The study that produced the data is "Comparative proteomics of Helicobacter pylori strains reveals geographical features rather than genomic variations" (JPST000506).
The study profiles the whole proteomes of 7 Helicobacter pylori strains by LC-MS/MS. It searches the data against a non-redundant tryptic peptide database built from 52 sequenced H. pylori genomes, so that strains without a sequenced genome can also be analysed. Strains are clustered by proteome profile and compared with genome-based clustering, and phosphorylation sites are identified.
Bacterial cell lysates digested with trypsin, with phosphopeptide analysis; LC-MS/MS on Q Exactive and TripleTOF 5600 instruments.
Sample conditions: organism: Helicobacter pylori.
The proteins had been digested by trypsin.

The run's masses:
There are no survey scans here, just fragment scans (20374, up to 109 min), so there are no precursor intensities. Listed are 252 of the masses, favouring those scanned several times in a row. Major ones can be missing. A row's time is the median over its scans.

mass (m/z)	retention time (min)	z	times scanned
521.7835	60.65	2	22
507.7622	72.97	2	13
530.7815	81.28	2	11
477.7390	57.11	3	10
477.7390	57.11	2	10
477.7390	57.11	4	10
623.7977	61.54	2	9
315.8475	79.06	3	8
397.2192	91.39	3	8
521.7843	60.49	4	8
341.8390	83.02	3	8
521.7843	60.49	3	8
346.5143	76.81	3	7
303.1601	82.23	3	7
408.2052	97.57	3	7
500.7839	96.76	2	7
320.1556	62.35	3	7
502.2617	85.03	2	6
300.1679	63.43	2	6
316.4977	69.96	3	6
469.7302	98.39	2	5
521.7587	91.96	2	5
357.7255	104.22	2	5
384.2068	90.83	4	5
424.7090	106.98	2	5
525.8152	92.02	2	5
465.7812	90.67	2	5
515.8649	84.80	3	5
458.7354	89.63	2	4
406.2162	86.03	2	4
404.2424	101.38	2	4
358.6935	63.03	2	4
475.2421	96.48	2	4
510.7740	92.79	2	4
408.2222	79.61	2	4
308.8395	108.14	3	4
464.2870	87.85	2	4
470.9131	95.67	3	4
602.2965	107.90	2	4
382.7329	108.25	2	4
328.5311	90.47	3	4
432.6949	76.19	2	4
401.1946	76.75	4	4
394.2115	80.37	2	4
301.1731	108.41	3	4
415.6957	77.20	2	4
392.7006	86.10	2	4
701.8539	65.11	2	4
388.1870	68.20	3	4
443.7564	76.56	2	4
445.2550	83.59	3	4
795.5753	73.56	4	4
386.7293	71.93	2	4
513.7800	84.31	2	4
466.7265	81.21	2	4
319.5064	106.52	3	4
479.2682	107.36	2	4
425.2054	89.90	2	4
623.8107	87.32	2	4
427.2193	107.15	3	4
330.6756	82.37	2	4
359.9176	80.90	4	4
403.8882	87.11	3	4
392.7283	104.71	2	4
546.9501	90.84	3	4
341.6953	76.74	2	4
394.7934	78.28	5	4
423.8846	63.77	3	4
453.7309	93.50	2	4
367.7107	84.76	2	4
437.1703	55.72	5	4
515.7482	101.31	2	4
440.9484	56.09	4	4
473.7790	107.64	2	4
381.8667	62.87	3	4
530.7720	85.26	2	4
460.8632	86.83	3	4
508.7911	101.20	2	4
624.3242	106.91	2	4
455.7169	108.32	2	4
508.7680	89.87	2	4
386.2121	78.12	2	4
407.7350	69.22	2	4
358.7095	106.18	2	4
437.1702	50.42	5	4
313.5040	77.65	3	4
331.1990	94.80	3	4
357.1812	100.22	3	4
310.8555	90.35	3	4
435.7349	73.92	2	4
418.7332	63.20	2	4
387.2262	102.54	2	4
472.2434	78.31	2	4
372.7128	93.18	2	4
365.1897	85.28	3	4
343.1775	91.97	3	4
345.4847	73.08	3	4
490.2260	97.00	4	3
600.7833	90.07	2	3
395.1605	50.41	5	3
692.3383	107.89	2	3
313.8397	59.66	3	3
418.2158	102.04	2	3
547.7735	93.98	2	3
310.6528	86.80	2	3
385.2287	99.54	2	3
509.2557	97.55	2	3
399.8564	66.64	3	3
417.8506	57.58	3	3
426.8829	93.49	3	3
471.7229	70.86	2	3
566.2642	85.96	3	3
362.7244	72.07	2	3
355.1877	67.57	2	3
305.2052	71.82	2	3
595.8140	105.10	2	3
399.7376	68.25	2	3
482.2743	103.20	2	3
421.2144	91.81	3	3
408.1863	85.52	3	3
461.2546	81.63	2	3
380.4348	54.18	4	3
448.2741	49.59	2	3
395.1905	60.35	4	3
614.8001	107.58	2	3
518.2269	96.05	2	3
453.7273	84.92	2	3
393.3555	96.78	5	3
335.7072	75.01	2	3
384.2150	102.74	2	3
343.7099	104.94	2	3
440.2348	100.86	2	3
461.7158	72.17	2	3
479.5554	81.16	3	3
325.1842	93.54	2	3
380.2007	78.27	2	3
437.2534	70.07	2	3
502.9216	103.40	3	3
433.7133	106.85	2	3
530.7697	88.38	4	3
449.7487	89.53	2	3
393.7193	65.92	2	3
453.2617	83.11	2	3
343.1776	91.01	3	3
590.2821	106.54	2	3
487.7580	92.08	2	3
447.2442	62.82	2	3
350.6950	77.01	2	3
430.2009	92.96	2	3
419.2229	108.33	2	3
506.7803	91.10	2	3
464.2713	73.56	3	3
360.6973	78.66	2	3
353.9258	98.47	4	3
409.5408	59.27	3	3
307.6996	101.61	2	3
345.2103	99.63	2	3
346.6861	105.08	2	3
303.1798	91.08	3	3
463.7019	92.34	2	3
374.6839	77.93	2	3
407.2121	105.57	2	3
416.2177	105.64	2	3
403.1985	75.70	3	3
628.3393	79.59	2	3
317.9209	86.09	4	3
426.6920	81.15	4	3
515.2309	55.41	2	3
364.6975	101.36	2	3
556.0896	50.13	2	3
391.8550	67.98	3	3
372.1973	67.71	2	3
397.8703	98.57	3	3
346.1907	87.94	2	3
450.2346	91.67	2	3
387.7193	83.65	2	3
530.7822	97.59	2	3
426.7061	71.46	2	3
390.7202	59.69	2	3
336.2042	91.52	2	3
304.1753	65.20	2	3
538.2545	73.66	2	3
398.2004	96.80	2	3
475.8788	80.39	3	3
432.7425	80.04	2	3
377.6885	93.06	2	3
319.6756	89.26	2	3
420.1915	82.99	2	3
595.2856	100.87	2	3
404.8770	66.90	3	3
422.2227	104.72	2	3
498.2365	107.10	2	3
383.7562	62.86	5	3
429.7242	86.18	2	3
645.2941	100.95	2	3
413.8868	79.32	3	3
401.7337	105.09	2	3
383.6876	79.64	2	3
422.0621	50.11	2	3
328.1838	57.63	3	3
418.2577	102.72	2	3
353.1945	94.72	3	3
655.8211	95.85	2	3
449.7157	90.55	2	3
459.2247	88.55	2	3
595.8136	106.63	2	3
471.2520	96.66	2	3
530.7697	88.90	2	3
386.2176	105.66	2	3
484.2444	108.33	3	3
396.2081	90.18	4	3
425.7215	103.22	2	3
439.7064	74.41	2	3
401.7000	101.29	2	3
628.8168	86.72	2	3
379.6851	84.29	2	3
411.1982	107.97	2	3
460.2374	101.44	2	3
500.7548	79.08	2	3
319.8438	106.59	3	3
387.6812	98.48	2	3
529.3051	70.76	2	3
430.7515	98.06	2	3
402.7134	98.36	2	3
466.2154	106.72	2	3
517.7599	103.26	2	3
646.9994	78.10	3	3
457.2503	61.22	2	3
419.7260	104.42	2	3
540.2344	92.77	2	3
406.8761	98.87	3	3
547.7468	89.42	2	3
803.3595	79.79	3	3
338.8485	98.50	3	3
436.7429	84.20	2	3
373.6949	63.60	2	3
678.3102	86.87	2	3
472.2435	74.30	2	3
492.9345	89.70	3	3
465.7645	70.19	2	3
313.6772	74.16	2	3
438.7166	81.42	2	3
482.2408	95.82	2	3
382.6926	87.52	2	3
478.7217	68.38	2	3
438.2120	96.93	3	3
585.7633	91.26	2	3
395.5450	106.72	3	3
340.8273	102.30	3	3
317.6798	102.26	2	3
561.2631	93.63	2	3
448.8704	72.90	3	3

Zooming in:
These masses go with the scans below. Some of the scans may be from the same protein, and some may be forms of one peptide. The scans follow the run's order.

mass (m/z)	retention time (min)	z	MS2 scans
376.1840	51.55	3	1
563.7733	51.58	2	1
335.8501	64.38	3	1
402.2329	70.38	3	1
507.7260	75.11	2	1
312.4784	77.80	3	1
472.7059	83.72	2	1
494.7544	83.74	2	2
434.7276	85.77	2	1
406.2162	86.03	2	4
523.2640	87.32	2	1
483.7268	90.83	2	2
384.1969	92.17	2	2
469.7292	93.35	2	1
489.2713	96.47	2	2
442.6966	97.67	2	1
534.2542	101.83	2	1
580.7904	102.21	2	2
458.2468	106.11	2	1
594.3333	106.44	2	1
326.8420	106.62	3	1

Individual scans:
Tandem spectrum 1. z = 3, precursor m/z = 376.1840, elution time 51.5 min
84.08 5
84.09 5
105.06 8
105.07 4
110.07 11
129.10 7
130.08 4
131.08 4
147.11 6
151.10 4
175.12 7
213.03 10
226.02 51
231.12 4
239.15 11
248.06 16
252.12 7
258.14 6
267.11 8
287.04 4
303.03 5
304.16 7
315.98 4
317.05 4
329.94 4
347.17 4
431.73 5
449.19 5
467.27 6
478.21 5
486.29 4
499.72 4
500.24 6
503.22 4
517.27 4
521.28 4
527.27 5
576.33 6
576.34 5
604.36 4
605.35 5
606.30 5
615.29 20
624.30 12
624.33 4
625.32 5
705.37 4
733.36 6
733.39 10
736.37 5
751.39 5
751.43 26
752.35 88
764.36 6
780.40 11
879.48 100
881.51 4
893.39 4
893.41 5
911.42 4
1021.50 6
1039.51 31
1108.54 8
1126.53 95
What it could be:
#1 SC(cam)VRPGGHEK (fairly high)
Protein: Nitrogen fixation protein NifU (F7218_00595, A0A7K1NYC8)
Ions assigned: 147.11 is y1 | 780.40 is y7 | 879.48 is y8 | 1039.51 is y9 | 252.12 is b4++ | 129.10 is y1-H2O | 130.08 is y1-NH3 | 258.14 is y2-H2O | 606.30 is y6-H2O | 431.73 is y8-NH3++ | 1021.50 is y9-H2O | 84.08 is K-NH3 immonium | 110.07 is H immonium

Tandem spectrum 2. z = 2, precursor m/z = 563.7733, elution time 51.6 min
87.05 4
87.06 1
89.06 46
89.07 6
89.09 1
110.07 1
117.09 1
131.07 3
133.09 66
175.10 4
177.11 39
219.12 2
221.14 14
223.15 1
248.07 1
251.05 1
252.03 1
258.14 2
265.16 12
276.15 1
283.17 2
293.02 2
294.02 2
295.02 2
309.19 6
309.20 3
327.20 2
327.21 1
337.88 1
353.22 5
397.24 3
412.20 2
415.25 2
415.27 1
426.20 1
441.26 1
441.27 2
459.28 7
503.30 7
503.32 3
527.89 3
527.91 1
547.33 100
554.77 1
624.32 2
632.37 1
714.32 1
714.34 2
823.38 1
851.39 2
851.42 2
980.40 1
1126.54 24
What it could be:
#1 SC(cam)VRPGGHEK (fairly high)
Protein: Nitrogen fixation protein NifU (F7218_00595, A0A7K1NYC8)
Ions assigned: 276.15 is y2 | 624.32 is y6 | 248.07 is b2 | 714.34 is b7 | 851.39 is b8 | 426.20 is b8++ | 258.14 is y2-H2O | 554.77 is parent-H2O++ | 1126.54 is parent | 110.07 is H immonium

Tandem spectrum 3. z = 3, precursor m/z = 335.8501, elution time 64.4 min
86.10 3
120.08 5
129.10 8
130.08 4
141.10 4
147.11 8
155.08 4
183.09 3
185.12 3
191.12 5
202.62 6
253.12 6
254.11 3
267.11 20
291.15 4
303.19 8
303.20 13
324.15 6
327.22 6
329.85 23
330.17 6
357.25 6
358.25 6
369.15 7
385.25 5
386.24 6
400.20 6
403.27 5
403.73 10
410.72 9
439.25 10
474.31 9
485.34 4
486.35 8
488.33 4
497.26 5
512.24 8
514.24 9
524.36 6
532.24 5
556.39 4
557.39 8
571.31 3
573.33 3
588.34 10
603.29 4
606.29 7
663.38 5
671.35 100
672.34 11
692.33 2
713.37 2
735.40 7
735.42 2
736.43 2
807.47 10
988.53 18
What it could be:
#1 QAAFNAQKK (high)
Protein: Hydroxyethylthiazole kinase (thiM, O25516)
Ions assigned: 147.11 is y1 | 403.27 is y3 | 474.31 is y4 | 588.34 is y5 | 735.42 is y6 | 403.73 is y7++ | 439.25 is y8++ | 532.24 is b5 | 603.29 is b6 | 129.10 is y1-H2O | 130.08 is y1-NH3 | 386.24 is y3-NH3 | 571.31 is y5-NH3 | 254.11 is b3-NH3 | 400.20 is b4-H2O | 514.24 is b5-H2O | 329.85 is parent-H2O+++ | 120.08 is F immonium

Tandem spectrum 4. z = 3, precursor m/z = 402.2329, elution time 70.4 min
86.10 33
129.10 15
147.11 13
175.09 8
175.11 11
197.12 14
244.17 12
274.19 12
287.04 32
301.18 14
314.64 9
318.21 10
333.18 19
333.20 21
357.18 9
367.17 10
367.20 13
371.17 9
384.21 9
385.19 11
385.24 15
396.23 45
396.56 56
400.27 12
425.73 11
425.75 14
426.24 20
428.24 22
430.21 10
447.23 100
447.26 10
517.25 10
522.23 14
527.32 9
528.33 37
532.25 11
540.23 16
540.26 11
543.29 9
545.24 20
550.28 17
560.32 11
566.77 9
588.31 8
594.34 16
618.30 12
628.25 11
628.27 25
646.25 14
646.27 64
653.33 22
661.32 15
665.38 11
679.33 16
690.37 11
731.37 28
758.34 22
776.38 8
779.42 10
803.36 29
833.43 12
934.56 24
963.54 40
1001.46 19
What it could be:
#1 QLIANHQRPK (high)
Protein: Potassium channel protein (EGV97_02945, A0A1V3A3V3)
Ions assigned: 244.17 is y2 | 400.27 is y3 | 528.33 is y4 | 665.38 is y5 | 333.20 is y5++ | 779.42 is y6 | 963.54 is y8 | 129.10 is y1-H2O | 833.43 is y7-NH3 | 396.23 is parent-H2O+++ | 396.56 is parent-NH3+++ | 86.10 is L/I immonium

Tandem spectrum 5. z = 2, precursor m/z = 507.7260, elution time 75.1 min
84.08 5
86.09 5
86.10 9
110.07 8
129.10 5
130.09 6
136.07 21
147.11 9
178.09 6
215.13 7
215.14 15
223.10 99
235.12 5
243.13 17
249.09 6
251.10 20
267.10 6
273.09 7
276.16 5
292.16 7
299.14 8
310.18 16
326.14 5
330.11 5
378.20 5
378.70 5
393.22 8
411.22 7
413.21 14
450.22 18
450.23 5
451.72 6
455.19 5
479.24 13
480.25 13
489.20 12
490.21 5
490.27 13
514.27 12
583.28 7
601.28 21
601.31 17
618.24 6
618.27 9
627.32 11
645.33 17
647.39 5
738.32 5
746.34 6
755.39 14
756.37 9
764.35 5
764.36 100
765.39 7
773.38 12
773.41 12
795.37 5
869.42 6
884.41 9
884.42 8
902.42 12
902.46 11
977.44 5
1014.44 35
What it could be:
#1 SYYSTHEK (high)
Protein: Jhp0562-like protein (H6VYU7)
Ions assigned: 147.11 is y1 | 276.16 is y2 | 413.21 is y3 | 764.35 is y6 | 251.10 is b2 | 129.10 is y1-H2O | 130.09 is y1-NH3 | 583.28 is y5-H2O | 746.34 is y6-H2O | 223.10 is a2 | 326.14 is int. STH | 84.08 is K-NH3 immonium | 110.07 is H immonium | 136.07 is Y immonium

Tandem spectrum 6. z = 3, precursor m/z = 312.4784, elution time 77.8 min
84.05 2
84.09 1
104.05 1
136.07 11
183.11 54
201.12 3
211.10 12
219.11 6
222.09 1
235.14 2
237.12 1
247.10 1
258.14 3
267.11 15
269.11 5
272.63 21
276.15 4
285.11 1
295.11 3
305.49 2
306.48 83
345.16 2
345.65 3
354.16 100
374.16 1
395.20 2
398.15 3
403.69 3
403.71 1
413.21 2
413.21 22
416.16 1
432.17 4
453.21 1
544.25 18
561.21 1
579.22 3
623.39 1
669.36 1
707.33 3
What it could be:
#1 EVYMHEK (high)
Protein: Transcriptional regulatory protein ArsR (arsR, O24973)
Ions assigned: 276.15 is y2 | 413.21 is y3 | 544.25 is y4 | 272.63 is y4++ | 707.33 is y5 | 354.16 is y5++ | 403.69 is y6++ | 258.14 is y2-H2O | 395.20 is y3-H2O | 345.16 is y5-H2O++ | 345.65 is y5-NH3++ | 211.10 is b2-H2O | 374.16 is b3-H2O | 201.12 is a2 | 306.48 is parent-H2O+++ | 269.11 is int. MH | 295.11 is int. YM | 398.15 is int. MHE | 432.17 is int. YMH | 561.21 is int. YMHE | 104.05 is M immonium | 136.07 is Y immonium

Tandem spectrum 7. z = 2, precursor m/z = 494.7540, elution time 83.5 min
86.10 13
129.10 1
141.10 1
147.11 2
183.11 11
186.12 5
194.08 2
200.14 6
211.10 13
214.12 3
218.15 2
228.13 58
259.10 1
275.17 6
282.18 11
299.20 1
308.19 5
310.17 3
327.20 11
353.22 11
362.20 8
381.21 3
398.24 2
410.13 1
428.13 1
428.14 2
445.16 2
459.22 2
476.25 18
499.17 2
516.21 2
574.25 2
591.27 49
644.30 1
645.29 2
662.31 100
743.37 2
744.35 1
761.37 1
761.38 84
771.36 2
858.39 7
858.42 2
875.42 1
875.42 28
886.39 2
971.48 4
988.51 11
What it could be:
#1 LNVADNSGAK (high)
Protein: Large ribosomal subunit protein uL14 (rplN, P56039)
Ions assigned: 147.11 is y1 | 218.15 is y2 | 275.17 is y3 | 362.20 is y4 | 476.25 is y5 | 591.27 is y6 | 662.31 is y7 | 761.38 is y8 | 875.42 is y9 | 228.13 is b2 | 327.20 is b3 | 398.24 is b4 | 771.36 is b8 | 129.10 is y1-H2O | 459.22 is y5-NH3 | 574.25 is y6-NH3 | 644.30 is y7-H2O | 645.29 is y7-NH3 | 743.37 is y8-H2O | 744.35 is y8-NH3 | 858.39 is y9-NH3 | 211.10 is b2-NH3 | 310.17 is b3-NH3 | 381.21 is b4-NH3 | 200.14 is a2 | 299.20 is a3 | 186.12 is int. NV-CO | 214.12 is int. NV | 259.10 is int. NSG | 86.10 is L/I immonium

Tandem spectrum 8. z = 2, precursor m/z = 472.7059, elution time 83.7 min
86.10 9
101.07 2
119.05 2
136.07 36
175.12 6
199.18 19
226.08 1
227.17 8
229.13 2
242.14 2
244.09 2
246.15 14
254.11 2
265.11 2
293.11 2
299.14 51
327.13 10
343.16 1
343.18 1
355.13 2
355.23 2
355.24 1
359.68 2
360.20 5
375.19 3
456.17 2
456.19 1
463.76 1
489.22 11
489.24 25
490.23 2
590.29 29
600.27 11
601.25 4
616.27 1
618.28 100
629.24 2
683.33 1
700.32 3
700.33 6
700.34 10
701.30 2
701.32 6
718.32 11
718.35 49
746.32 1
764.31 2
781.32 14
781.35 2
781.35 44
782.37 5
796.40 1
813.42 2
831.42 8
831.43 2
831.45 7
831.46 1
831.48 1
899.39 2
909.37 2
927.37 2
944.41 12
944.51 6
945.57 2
What it could be:
#1 YYENEAR (high)
Protein: Protein translocase subunit SecF (secF, Q9ZJ65)
Ions assigned: 175.12 is y1 | 246.15 is y2 | 375.19 is y3 | 489.24 is y4 | 618.28 is y5 | 781.35 is y6 | 327.13 is b2 | 456.17 is b3 | 229.13 is y2-NH3 | 600.27 is y5-H2O | 601.25 is y5-NH3 | 764.31 is y6-NH3 | 299.14 is a2 | 944.41 is parent | 265.11 is int. YE-CO | 293.11 is int. YE | 136.07 is Y immonium

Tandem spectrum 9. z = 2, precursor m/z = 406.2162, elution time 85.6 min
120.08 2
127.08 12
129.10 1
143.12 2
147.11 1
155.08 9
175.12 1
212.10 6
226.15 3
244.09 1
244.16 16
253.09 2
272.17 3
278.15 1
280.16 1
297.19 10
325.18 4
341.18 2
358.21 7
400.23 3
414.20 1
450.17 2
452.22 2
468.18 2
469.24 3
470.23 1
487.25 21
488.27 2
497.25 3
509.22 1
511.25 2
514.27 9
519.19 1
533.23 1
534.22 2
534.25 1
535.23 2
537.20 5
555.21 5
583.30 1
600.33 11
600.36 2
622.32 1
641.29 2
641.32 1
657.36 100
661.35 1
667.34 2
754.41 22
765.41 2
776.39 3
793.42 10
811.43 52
What it could be:
#1 GPGLENPK (high)
Protein: a variant or close relative of Aspartate--tRNA(Asp/Asn) ligase (aspS, Q9ZLL9)
Ions assigned: 147.11 is y1 | 244.16 is y2 | 358.21 is y3 | 487.25 is y4 | 600.33 is y5 | 657.36 is y6 | 754.41 is y7 | 155.08 is b2 | 212.10 is b3 | 325.18 is b4 | 129.10 is y1-H2O | 226.15 is y2-H2O | 341.18 is y3-NH3 | 469.24 is y4-H2O | 470.23 is y4-NH3 | 583.30 is y5-NH3 | 127.08 is a2 | 297.19 is a4 | 811.43 is parent | 414.20 is int. GLEN | 511.25 is int. PGLEN
Probably co-isolated: HDGGTSFNQPR, 3+, precursor 405.85. Ions: 175.12 is y1 | 253.09 is b2 | 272.17 is y2 | 400.23 is y3 | 468.18 is b5 | 514.27 is y4 | 555.21 is b6

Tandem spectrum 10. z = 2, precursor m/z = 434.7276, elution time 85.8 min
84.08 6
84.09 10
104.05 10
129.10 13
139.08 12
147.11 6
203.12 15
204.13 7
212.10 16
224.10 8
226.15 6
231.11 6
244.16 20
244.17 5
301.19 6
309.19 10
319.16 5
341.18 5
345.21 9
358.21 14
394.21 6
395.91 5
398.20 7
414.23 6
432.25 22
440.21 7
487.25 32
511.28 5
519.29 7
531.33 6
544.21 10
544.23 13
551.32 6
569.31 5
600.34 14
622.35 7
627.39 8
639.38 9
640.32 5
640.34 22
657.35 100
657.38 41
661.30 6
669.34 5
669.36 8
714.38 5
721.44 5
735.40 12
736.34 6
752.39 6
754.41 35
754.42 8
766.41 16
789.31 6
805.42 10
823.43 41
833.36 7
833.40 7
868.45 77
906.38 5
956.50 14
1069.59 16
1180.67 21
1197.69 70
Against scan 9, the neutral mass is about 57.02 Da heavier. Shared peaks include that scan's y1, y2, y3, y4, y5, y6 and y7. Shifted by that mass: that scan's b2 to 212.10.
What it could be:
#1 (cam)-GPGLENPK (medium)
Protein: a variant or close relative of Aspartate--tRNA(Asp/Asn) ligase (aspS, Q9ZLL9), if the peptide is right
Ions assigned: 147.11 is y1 | 244.16 is y2 | 358.21 is y3 | 487.25 is y4 | 600.34 is y5 | 657.35 is y6 | 754.41 is y7 | 212.10 is b2 | 129.10 is y1-H2O | 341.18 is y3-NH3 | 640.32 is y6-NH3 | 868.45 is parent

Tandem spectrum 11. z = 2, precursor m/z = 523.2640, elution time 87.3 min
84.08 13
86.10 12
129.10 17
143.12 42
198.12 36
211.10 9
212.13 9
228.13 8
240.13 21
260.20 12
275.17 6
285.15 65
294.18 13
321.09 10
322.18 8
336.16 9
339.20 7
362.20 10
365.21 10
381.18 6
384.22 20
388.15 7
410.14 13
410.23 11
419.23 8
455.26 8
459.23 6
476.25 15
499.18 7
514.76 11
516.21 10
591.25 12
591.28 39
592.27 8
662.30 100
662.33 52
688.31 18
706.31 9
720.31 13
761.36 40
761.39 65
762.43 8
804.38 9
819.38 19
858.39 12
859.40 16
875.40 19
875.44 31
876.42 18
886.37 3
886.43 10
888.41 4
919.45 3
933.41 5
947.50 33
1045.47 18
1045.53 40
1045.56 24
Compared with scan 7, this peptide measures about 57.02 Da heavier. Shared peaks include that scan's y3, y4, y5, y6, y7 and y8. Shifted by that mass: that scan's b2 to 285.15, b3 to 384.22, b4 to 455.26.
What it could be:
#1 (cam)-LNVADNSGAK (medium)
Protein: Large ribosomal subunit protein uL14 (rplN, P56039), if the peptide is right
Ions assigned: 275.17 is y3 | 362.20 is y4 | 476.25 is y5 | 591.28 is y6 | 662.30 is y7 | 761.39 is y8 | 285.15 is b2 | 384.22 is b3 | 455.26 is b4 | 129.10 is y1-H2O | 858.39 is y9-NH3 | 143.12 is a1 | 514.76 is parent-NH3++ | 1045.53 is parent | 84.08 is K-NH3 immonium

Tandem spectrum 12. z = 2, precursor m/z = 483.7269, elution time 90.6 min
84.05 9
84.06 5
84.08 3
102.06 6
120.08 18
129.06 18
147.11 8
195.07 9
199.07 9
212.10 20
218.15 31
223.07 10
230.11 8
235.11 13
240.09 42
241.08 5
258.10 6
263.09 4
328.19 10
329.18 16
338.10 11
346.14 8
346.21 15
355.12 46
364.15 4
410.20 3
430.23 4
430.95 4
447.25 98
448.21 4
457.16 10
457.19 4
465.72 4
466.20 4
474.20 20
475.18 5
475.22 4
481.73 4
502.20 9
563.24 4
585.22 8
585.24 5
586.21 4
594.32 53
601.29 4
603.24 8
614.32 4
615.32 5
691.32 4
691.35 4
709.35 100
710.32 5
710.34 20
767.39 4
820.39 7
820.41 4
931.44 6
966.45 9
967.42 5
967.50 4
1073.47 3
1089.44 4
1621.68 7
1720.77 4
What it could be:
#1 EQDFTQAK (high)
Protein: Putative beta-lactamase HcpC (hcpC, Q9ZKB5)
Ions assigned: 147.11 is y1 | 218.15 is y2 | 346.21 is y3 | 447.25 is y4 | 594.32 is y5 | 709.35 is y6 | 258.10 is b2 | 328.19 is y3-H2O | 329.18 is y3-NH3 | 430.23 is y4-NH3 | 820.39 is y7-NH3 | 410.20 is y7-H2O++ | 240.09 is b2-H2O | 241.08 is b2-NH3 | 355.12 is b3-H2O | 502.20 is b4-H2O | 603.24 is b5-H2O | 102.06 is a1 | 230.11 is a2 | 346.14 is int. DFT-H2O | 364.15 is int. DFT | 448.21 is int. FTQA | 120.08 is F immonium

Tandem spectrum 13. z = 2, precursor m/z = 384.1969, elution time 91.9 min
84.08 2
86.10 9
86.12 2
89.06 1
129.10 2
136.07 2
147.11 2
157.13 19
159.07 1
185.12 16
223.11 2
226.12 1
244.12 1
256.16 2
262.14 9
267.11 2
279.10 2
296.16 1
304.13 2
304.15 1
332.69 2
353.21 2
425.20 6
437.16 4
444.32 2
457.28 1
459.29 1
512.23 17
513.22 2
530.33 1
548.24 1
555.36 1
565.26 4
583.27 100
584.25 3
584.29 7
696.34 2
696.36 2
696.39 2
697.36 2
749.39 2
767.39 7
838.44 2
What it could be:
#1 ALASYDK (high)
Protein: Putative beta-lactamase HcpC (hcpC, Q9ZKB5)
Ions assigned: 147.11 is y1 | 262.14 is y2 | 425.20 is y3 | 512.23 is y4 | 583.27 is y5 | 696.36 is y6 | 185.12 is b2 | 256.16 is b3 | 244.12 is y2-H2O | 565.26 is y5-H2O | 157.13 is a2 | 767.39 is parent | 279.10 is int. YD | 86.10 is L/I immonium

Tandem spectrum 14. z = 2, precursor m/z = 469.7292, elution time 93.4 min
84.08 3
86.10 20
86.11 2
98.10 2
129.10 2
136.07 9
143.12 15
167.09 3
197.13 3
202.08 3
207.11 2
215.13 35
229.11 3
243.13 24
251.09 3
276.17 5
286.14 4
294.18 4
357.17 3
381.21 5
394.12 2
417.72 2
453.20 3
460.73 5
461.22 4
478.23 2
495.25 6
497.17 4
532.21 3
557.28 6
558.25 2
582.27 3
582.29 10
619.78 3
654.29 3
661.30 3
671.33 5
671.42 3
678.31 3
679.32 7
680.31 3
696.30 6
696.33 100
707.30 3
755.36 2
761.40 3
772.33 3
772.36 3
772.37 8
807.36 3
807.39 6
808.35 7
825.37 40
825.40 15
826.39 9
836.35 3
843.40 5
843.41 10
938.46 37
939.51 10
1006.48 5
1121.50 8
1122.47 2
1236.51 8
What it could be:
#1 LENSNSFK (high)
Protein: Sialidase domain-containing protein (EGM89_00570, A0AB74KNM2)
Ions assigned: 294.18 is y2 | 381.21 is y3 | 495.25 is y4 | 582.29 is y5 | 696.33 is y6 | 825.37 is y7 | 243.13 is b2 | 357.17 is b3 | 558.25 is b5 | 478.23 is y4-NH3 | 678.31 is y6-H2O | 807.36 is y7-H2O | 808.35 is y7-NH3 | 215.13 is a2 | 460.73 is parent-H2O++ | 461.22 is parent-NH3++ | 202.08 is int. NS | 86.10 is L/I immonium

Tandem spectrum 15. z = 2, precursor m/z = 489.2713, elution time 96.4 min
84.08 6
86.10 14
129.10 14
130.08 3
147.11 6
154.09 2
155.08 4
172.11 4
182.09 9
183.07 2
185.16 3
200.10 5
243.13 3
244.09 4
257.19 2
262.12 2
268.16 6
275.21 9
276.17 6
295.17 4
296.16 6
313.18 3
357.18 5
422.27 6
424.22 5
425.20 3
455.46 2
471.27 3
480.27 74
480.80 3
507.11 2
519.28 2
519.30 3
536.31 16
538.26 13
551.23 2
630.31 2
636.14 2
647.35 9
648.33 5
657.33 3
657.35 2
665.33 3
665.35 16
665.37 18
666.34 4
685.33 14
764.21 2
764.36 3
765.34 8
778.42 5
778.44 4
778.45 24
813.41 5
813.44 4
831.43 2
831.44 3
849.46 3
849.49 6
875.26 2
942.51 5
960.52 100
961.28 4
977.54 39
What it could be:
#1 QAIENFKK (high)
Protein: Putative beta-lactamase HcpC (hcpC, Q9ZKB5)
Ions assigned: 147.11 is y1 | 275.21 is y2 | 422.27 is y3 | 536.31 is y4 | 665.37 is y5 | 778.44 is y6 | 849.49 is y7 | 200.10 is b2 | 313.18 is b3 | 831.44 is b7 | 129.10 is y1-H2O | 130.08 is y1-NH3 | 519.30 is y4-NH3 | 647.35 is y5-H2O | 648.33 is y5-NH3 | 182.09 is b2-H2O | 183.07 is b2-NH3 | 295.17 is b3-H2O | 296.16 is b3-NH3 | 424.22 is b4-H2O | 425.20 is b4-NH3 | 538.26 is b5-H2O | 685.33 is b6-H2O | 813.44 is b7-H2O | 172.11 is a2 | 480.27 is parent-H2O++ | 243.13 is int. IE | 262.12 is int. NF | 86.10 is L/I immonium

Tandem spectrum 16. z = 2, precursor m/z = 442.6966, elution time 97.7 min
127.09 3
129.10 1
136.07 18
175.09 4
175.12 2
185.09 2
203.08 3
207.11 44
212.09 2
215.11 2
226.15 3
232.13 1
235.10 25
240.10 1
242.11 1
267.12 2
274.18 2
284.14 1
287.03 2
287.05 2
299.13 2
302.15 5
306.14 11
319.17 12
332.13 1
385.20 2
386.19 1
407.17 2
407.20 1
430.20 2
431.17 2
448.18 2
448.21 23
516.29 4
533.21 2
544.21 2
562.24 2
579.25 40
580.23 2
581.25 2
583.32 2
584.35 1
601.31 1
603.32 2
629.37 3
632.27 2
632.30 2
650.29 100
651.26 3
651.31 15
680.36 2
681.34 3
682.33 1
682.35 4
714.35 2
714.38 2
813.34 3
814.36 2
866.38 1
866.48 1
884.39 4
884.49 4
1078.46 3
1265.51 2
What it could be:
#1 AYAMESGR (high)
Protein: Ribonuclease Y (rny, O25455)
Ions assigned: 175.12 is y1 | 319.17 is y3 | 448.21 is y4 | 579.25 is y5 | 650.29 is y6 | 813.34 is y7 | 407.17 is y7++ | 235.10 is b2 | 306.14 is b3 | 215.11 is y2-NH3 | 302.15 is y3-NH3 | 430.20 is y4-H2O | 632.27 is y6-H2O | 207.11 is a2 | 884.39 is parent | 175.09 is int. AM-CO | 203.08 is int. AM | 136.07 is Y immonium

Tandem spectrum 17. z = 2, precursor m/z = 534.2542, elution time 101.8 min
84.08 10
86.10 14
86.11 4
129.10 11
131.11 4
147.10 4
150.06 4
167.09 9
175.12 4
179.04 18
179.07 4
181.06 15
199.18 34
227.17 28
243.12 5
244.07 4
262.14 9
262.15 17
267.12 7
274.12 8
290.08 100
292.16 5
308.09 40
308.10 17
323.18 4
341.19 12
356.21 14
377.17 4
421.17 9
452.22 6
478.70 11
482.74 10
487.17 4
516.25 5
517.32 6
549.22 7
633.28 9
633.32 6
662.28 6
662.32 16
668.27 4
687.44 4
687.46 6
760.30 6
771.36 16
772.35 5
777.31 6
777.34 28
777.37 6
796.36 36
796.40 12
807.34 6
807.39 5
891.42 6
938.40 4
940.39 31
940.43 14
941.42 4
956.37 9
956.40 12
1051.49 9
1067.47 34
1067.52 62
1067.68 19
What it could be:
#1 KYNIGDDSR (fairly high)
Protein: site-specific DNA-methyltransferase (adenine-specific) (AA973_06150, A0A1A9HAG4)
Ions assigned: 175.12 is y1 | 262.15 is y2 | 377.17 is y3 | 549.22 is y5 | 662.32 is y6 | 292.16 is b2 | 84.08 is K-NH3 immonium | 86.10 is L/I immonium

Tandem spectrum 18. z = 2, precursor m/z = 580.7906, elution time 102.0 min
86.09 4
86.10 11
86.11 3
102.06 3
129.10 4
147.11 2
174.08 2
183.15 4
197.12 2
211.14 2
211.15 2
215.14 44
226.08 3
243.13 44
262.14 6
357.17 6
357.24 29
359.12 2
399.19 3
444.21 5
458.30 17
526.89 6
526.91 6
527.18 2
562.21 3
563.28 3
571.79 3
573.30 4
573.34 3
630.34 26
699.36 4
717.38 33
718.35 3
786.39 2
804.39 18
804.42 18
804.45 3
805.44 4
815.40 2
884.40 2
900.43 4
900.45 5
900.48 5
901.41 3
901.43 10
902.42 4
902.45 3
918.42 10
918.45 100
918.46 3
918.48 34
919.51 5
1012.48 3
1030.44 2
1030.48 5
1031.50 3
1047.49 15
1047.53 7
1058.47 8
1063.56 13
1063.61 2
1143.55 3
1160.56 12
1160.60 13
What it could be:
#1 LENSSGDTPIK (high)
Protein: Fructose-1,6-bisphosphatase class 1 (fbp, A0A0L0Q431)
Ions assigned: 357.24 is y3 | 458.30 is y4 | 630.34 is y6 | 717.38 is y7 | 804.42 is y8 | 918.45 is y9 | 1047.49 is y10 | 243.13 is b2 | 444.21 is b4 | 699.36 is y7-H2O | 786.39 is y8-H2O | 900.45 is y9-H2O | 901.43 is y9-NH3 | 1030.48 is y10-NH3 | 215.14 is a2 | 571.79 is parent-H2O++ | 86.10 is L/I immonium | 102.06 is E immonium

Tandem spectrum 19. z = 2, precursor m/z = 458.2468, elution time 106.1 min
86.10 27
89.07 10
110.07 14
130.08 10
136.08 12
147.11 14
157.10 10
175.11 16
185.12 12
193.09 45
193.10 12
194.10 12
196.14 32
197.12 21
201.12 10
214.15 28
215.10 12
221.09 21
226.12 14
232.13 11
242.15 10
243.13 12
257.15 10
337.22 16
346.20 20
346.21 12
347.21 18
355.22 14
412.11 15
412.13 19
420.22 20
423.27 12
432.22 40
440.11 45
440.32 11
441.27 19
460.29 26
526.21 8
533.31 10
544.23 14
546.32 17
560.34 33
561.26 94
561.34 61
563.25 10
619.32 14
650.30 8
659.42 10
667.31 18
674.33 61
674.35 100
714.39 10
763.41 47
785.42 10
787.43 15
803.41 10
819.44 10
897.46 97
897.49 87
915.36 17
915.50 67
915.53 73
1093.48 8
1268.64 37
What it could be:
#1 QILEQER (medium)
Protein: a variant or close relative of Ribonuclease Y (rny, O25455), if the peptide is right
Ions assigned: 432.22 is y3 | 561.26 is y4 | 674.35 is y5 | 787.43 is y6 | 242.15 is b2 | 544.23 is y4-NH3 | 337.22 is b3-H2O | 86.10 is L/I immonium

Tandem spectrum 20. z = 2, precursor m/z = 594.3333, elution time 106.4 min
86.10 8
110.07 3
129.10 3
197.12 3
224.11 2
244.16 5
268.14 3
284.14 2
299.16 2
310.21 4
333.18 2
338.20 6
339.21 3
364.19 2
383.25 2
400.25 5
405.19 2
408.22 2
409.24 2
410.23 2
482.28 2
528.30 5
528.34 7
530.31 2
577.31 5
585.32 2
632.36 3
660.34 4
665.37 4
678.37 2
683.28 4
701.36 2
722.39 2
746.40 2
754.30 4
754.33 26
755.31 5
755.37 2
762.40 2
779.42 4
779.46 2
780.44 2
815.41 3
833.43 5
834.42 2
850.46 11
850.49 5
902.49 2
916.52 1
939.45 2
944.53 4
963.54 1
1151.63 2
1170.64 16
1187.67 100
Relative to scan 4, the neutral mass is about 17.02 Da lighter. Shared peaks include scan 4's y5, y6 and y8.
What it could be:
#1 (pyro)-QLIANHQRPK (high)
Protein: Potassium channel protein (EGV97_02945, A0A1V3A3V3)
Ions assigned: 244.16 is y2 | 665.37 is y5 | 779.42 is y6 | 850.46 is y7 | 963.54 is y8 | 482.28 is y8++ | 338.20 is b3 | 409.24 is b4 | 660.34 is b6 | 383.25 is y3-NH3 | 762.40 is y6-NH3 | 833.43 is y7-NH3 | 530.31 is y9-NH3++ | 197.12 is a2 | 310.21 is a3 | 585.32 is parent-H2O++ | 86.10 is L/I immonium | 110.07 is H immonium

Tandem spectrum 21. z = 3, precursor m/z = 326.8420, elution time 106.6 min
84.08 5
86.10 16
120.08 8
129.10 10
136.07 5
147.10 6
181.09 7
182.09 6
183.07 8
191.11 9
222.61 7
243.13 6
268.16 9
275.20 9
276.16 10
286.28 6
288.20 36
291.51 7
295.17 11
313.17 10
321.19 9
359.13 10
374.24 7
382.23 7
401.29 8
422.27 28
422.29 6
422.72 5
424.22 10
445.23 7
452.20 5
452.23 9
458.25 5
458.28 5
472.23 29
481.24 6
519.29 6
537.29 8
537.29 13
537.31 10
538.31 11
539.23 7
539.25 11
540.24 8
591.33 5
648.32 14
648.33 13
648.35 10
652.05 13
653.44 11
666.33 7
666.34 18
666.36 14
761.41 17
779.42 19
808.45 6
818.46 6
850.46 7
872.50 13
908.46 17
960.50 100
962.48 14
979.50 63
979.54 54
Compared with scan 15, the neutral mass is about 0.98 Da heavier. Recurring here: scan 15's y2 and y3. Moved by the same mass: that scan's y4 to 537.29, y5 to 666.34, y6 to 779.42, y7 to 850.46.
What it could be:
#1 QAIEN(deam)FKK (fairly high)
Protein: Putative beta-lactamase HcpC (hcpC, Q9ZKB5)
Ions assigned: 275.20 is y2 | 422.27 is y3 | 537.29 is y4 | 666.34 is y5 | 779.42 is y6 | 850.46 is y7 | 519.29 is y4-H2O | 648.33 is y5-H2O | 761.41 is y6-H2O | 183.07 is b2-NH3 | 295.17 is b3-H2O | 539.23 is b5-H2O | 86.10 is L/I immonium | 120.08 is F immonium

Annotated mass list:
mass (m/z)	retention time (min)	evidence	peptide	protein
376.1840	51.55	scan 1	SC(cam)VRPGGHEK	Nitrogen fixation protein NifU (A0A7K1NYC8)
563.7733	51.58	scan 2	SC(cam)VRPGGHEK	Nitrogen fixation protein NifU (A0A7K1NYC8)
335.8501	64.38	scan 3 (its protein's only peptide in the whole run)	QAAFNAQKK	thiM (rests on one peptide)
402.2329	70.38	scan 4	QLIANHQRPK	Potassium channel protein (A0A1V3A3V3)
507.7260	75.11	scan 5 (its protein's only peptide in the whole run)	SYYSTHEK	Jhp0562-like protein (H6VYU7) (rests on one peptide)
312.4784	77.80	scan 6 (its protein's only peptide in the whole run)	EVYMHEK	arsR (rests on one peptide)
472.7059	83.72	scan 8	YYENEAR	secF
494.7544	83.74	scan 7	LNVADNSGAK	rplN
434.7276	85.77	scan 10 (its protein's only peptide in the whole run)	(cam)-GPGLENPK (uncertain)	a variant or close relative of aspS, if the peptide is right (rests on one peptide)
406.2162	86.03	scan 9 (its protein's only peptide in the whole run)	GPGLENPK	a variant or close relative of aspS (rests on one peptide)
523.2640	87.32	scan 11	(cam)-LNVADNSGAK (uncertain)	rplN, if the peptide is right
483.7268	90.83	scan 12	EQDFTQAK	hcpC
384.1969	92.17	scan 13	ALASYDK	hcpC
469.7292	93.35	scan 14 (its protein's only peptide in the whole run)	LENSNSFK	Sialidase domain-containing protein (A0AB74KNM2) (rests on one peptide)
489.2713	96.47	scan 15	QAIENFKK	hcpC
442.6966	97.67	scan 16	AYAMESGR	rny
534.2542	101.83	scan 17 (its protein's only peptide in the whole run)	KYNIGDDSR	site-specific DNA-methyltransferase (adenine-specific) (A0A1A9HAG4) (rests on one peptide)
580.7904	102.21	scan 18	LENSSGDTPIK	fbp
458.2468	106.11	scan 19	QILEQER (uncertain)	a variant or close relative of rny, if the peptide is right
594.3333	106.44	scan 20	(pyro)-QLIANHQRPK	Potassium channel protein (A0A1V3A3V3)
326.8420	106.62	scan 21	QAIEN(deam)FKK	hcpC

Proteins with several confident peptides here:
- Scans 12, 13, 15 and 21: 3 peptides of Putative beta-lactamase HcpC (hcpC, Q9ZKB5). These scans cover residues 42-49, 192-198 and 263-270 of its 290 residues.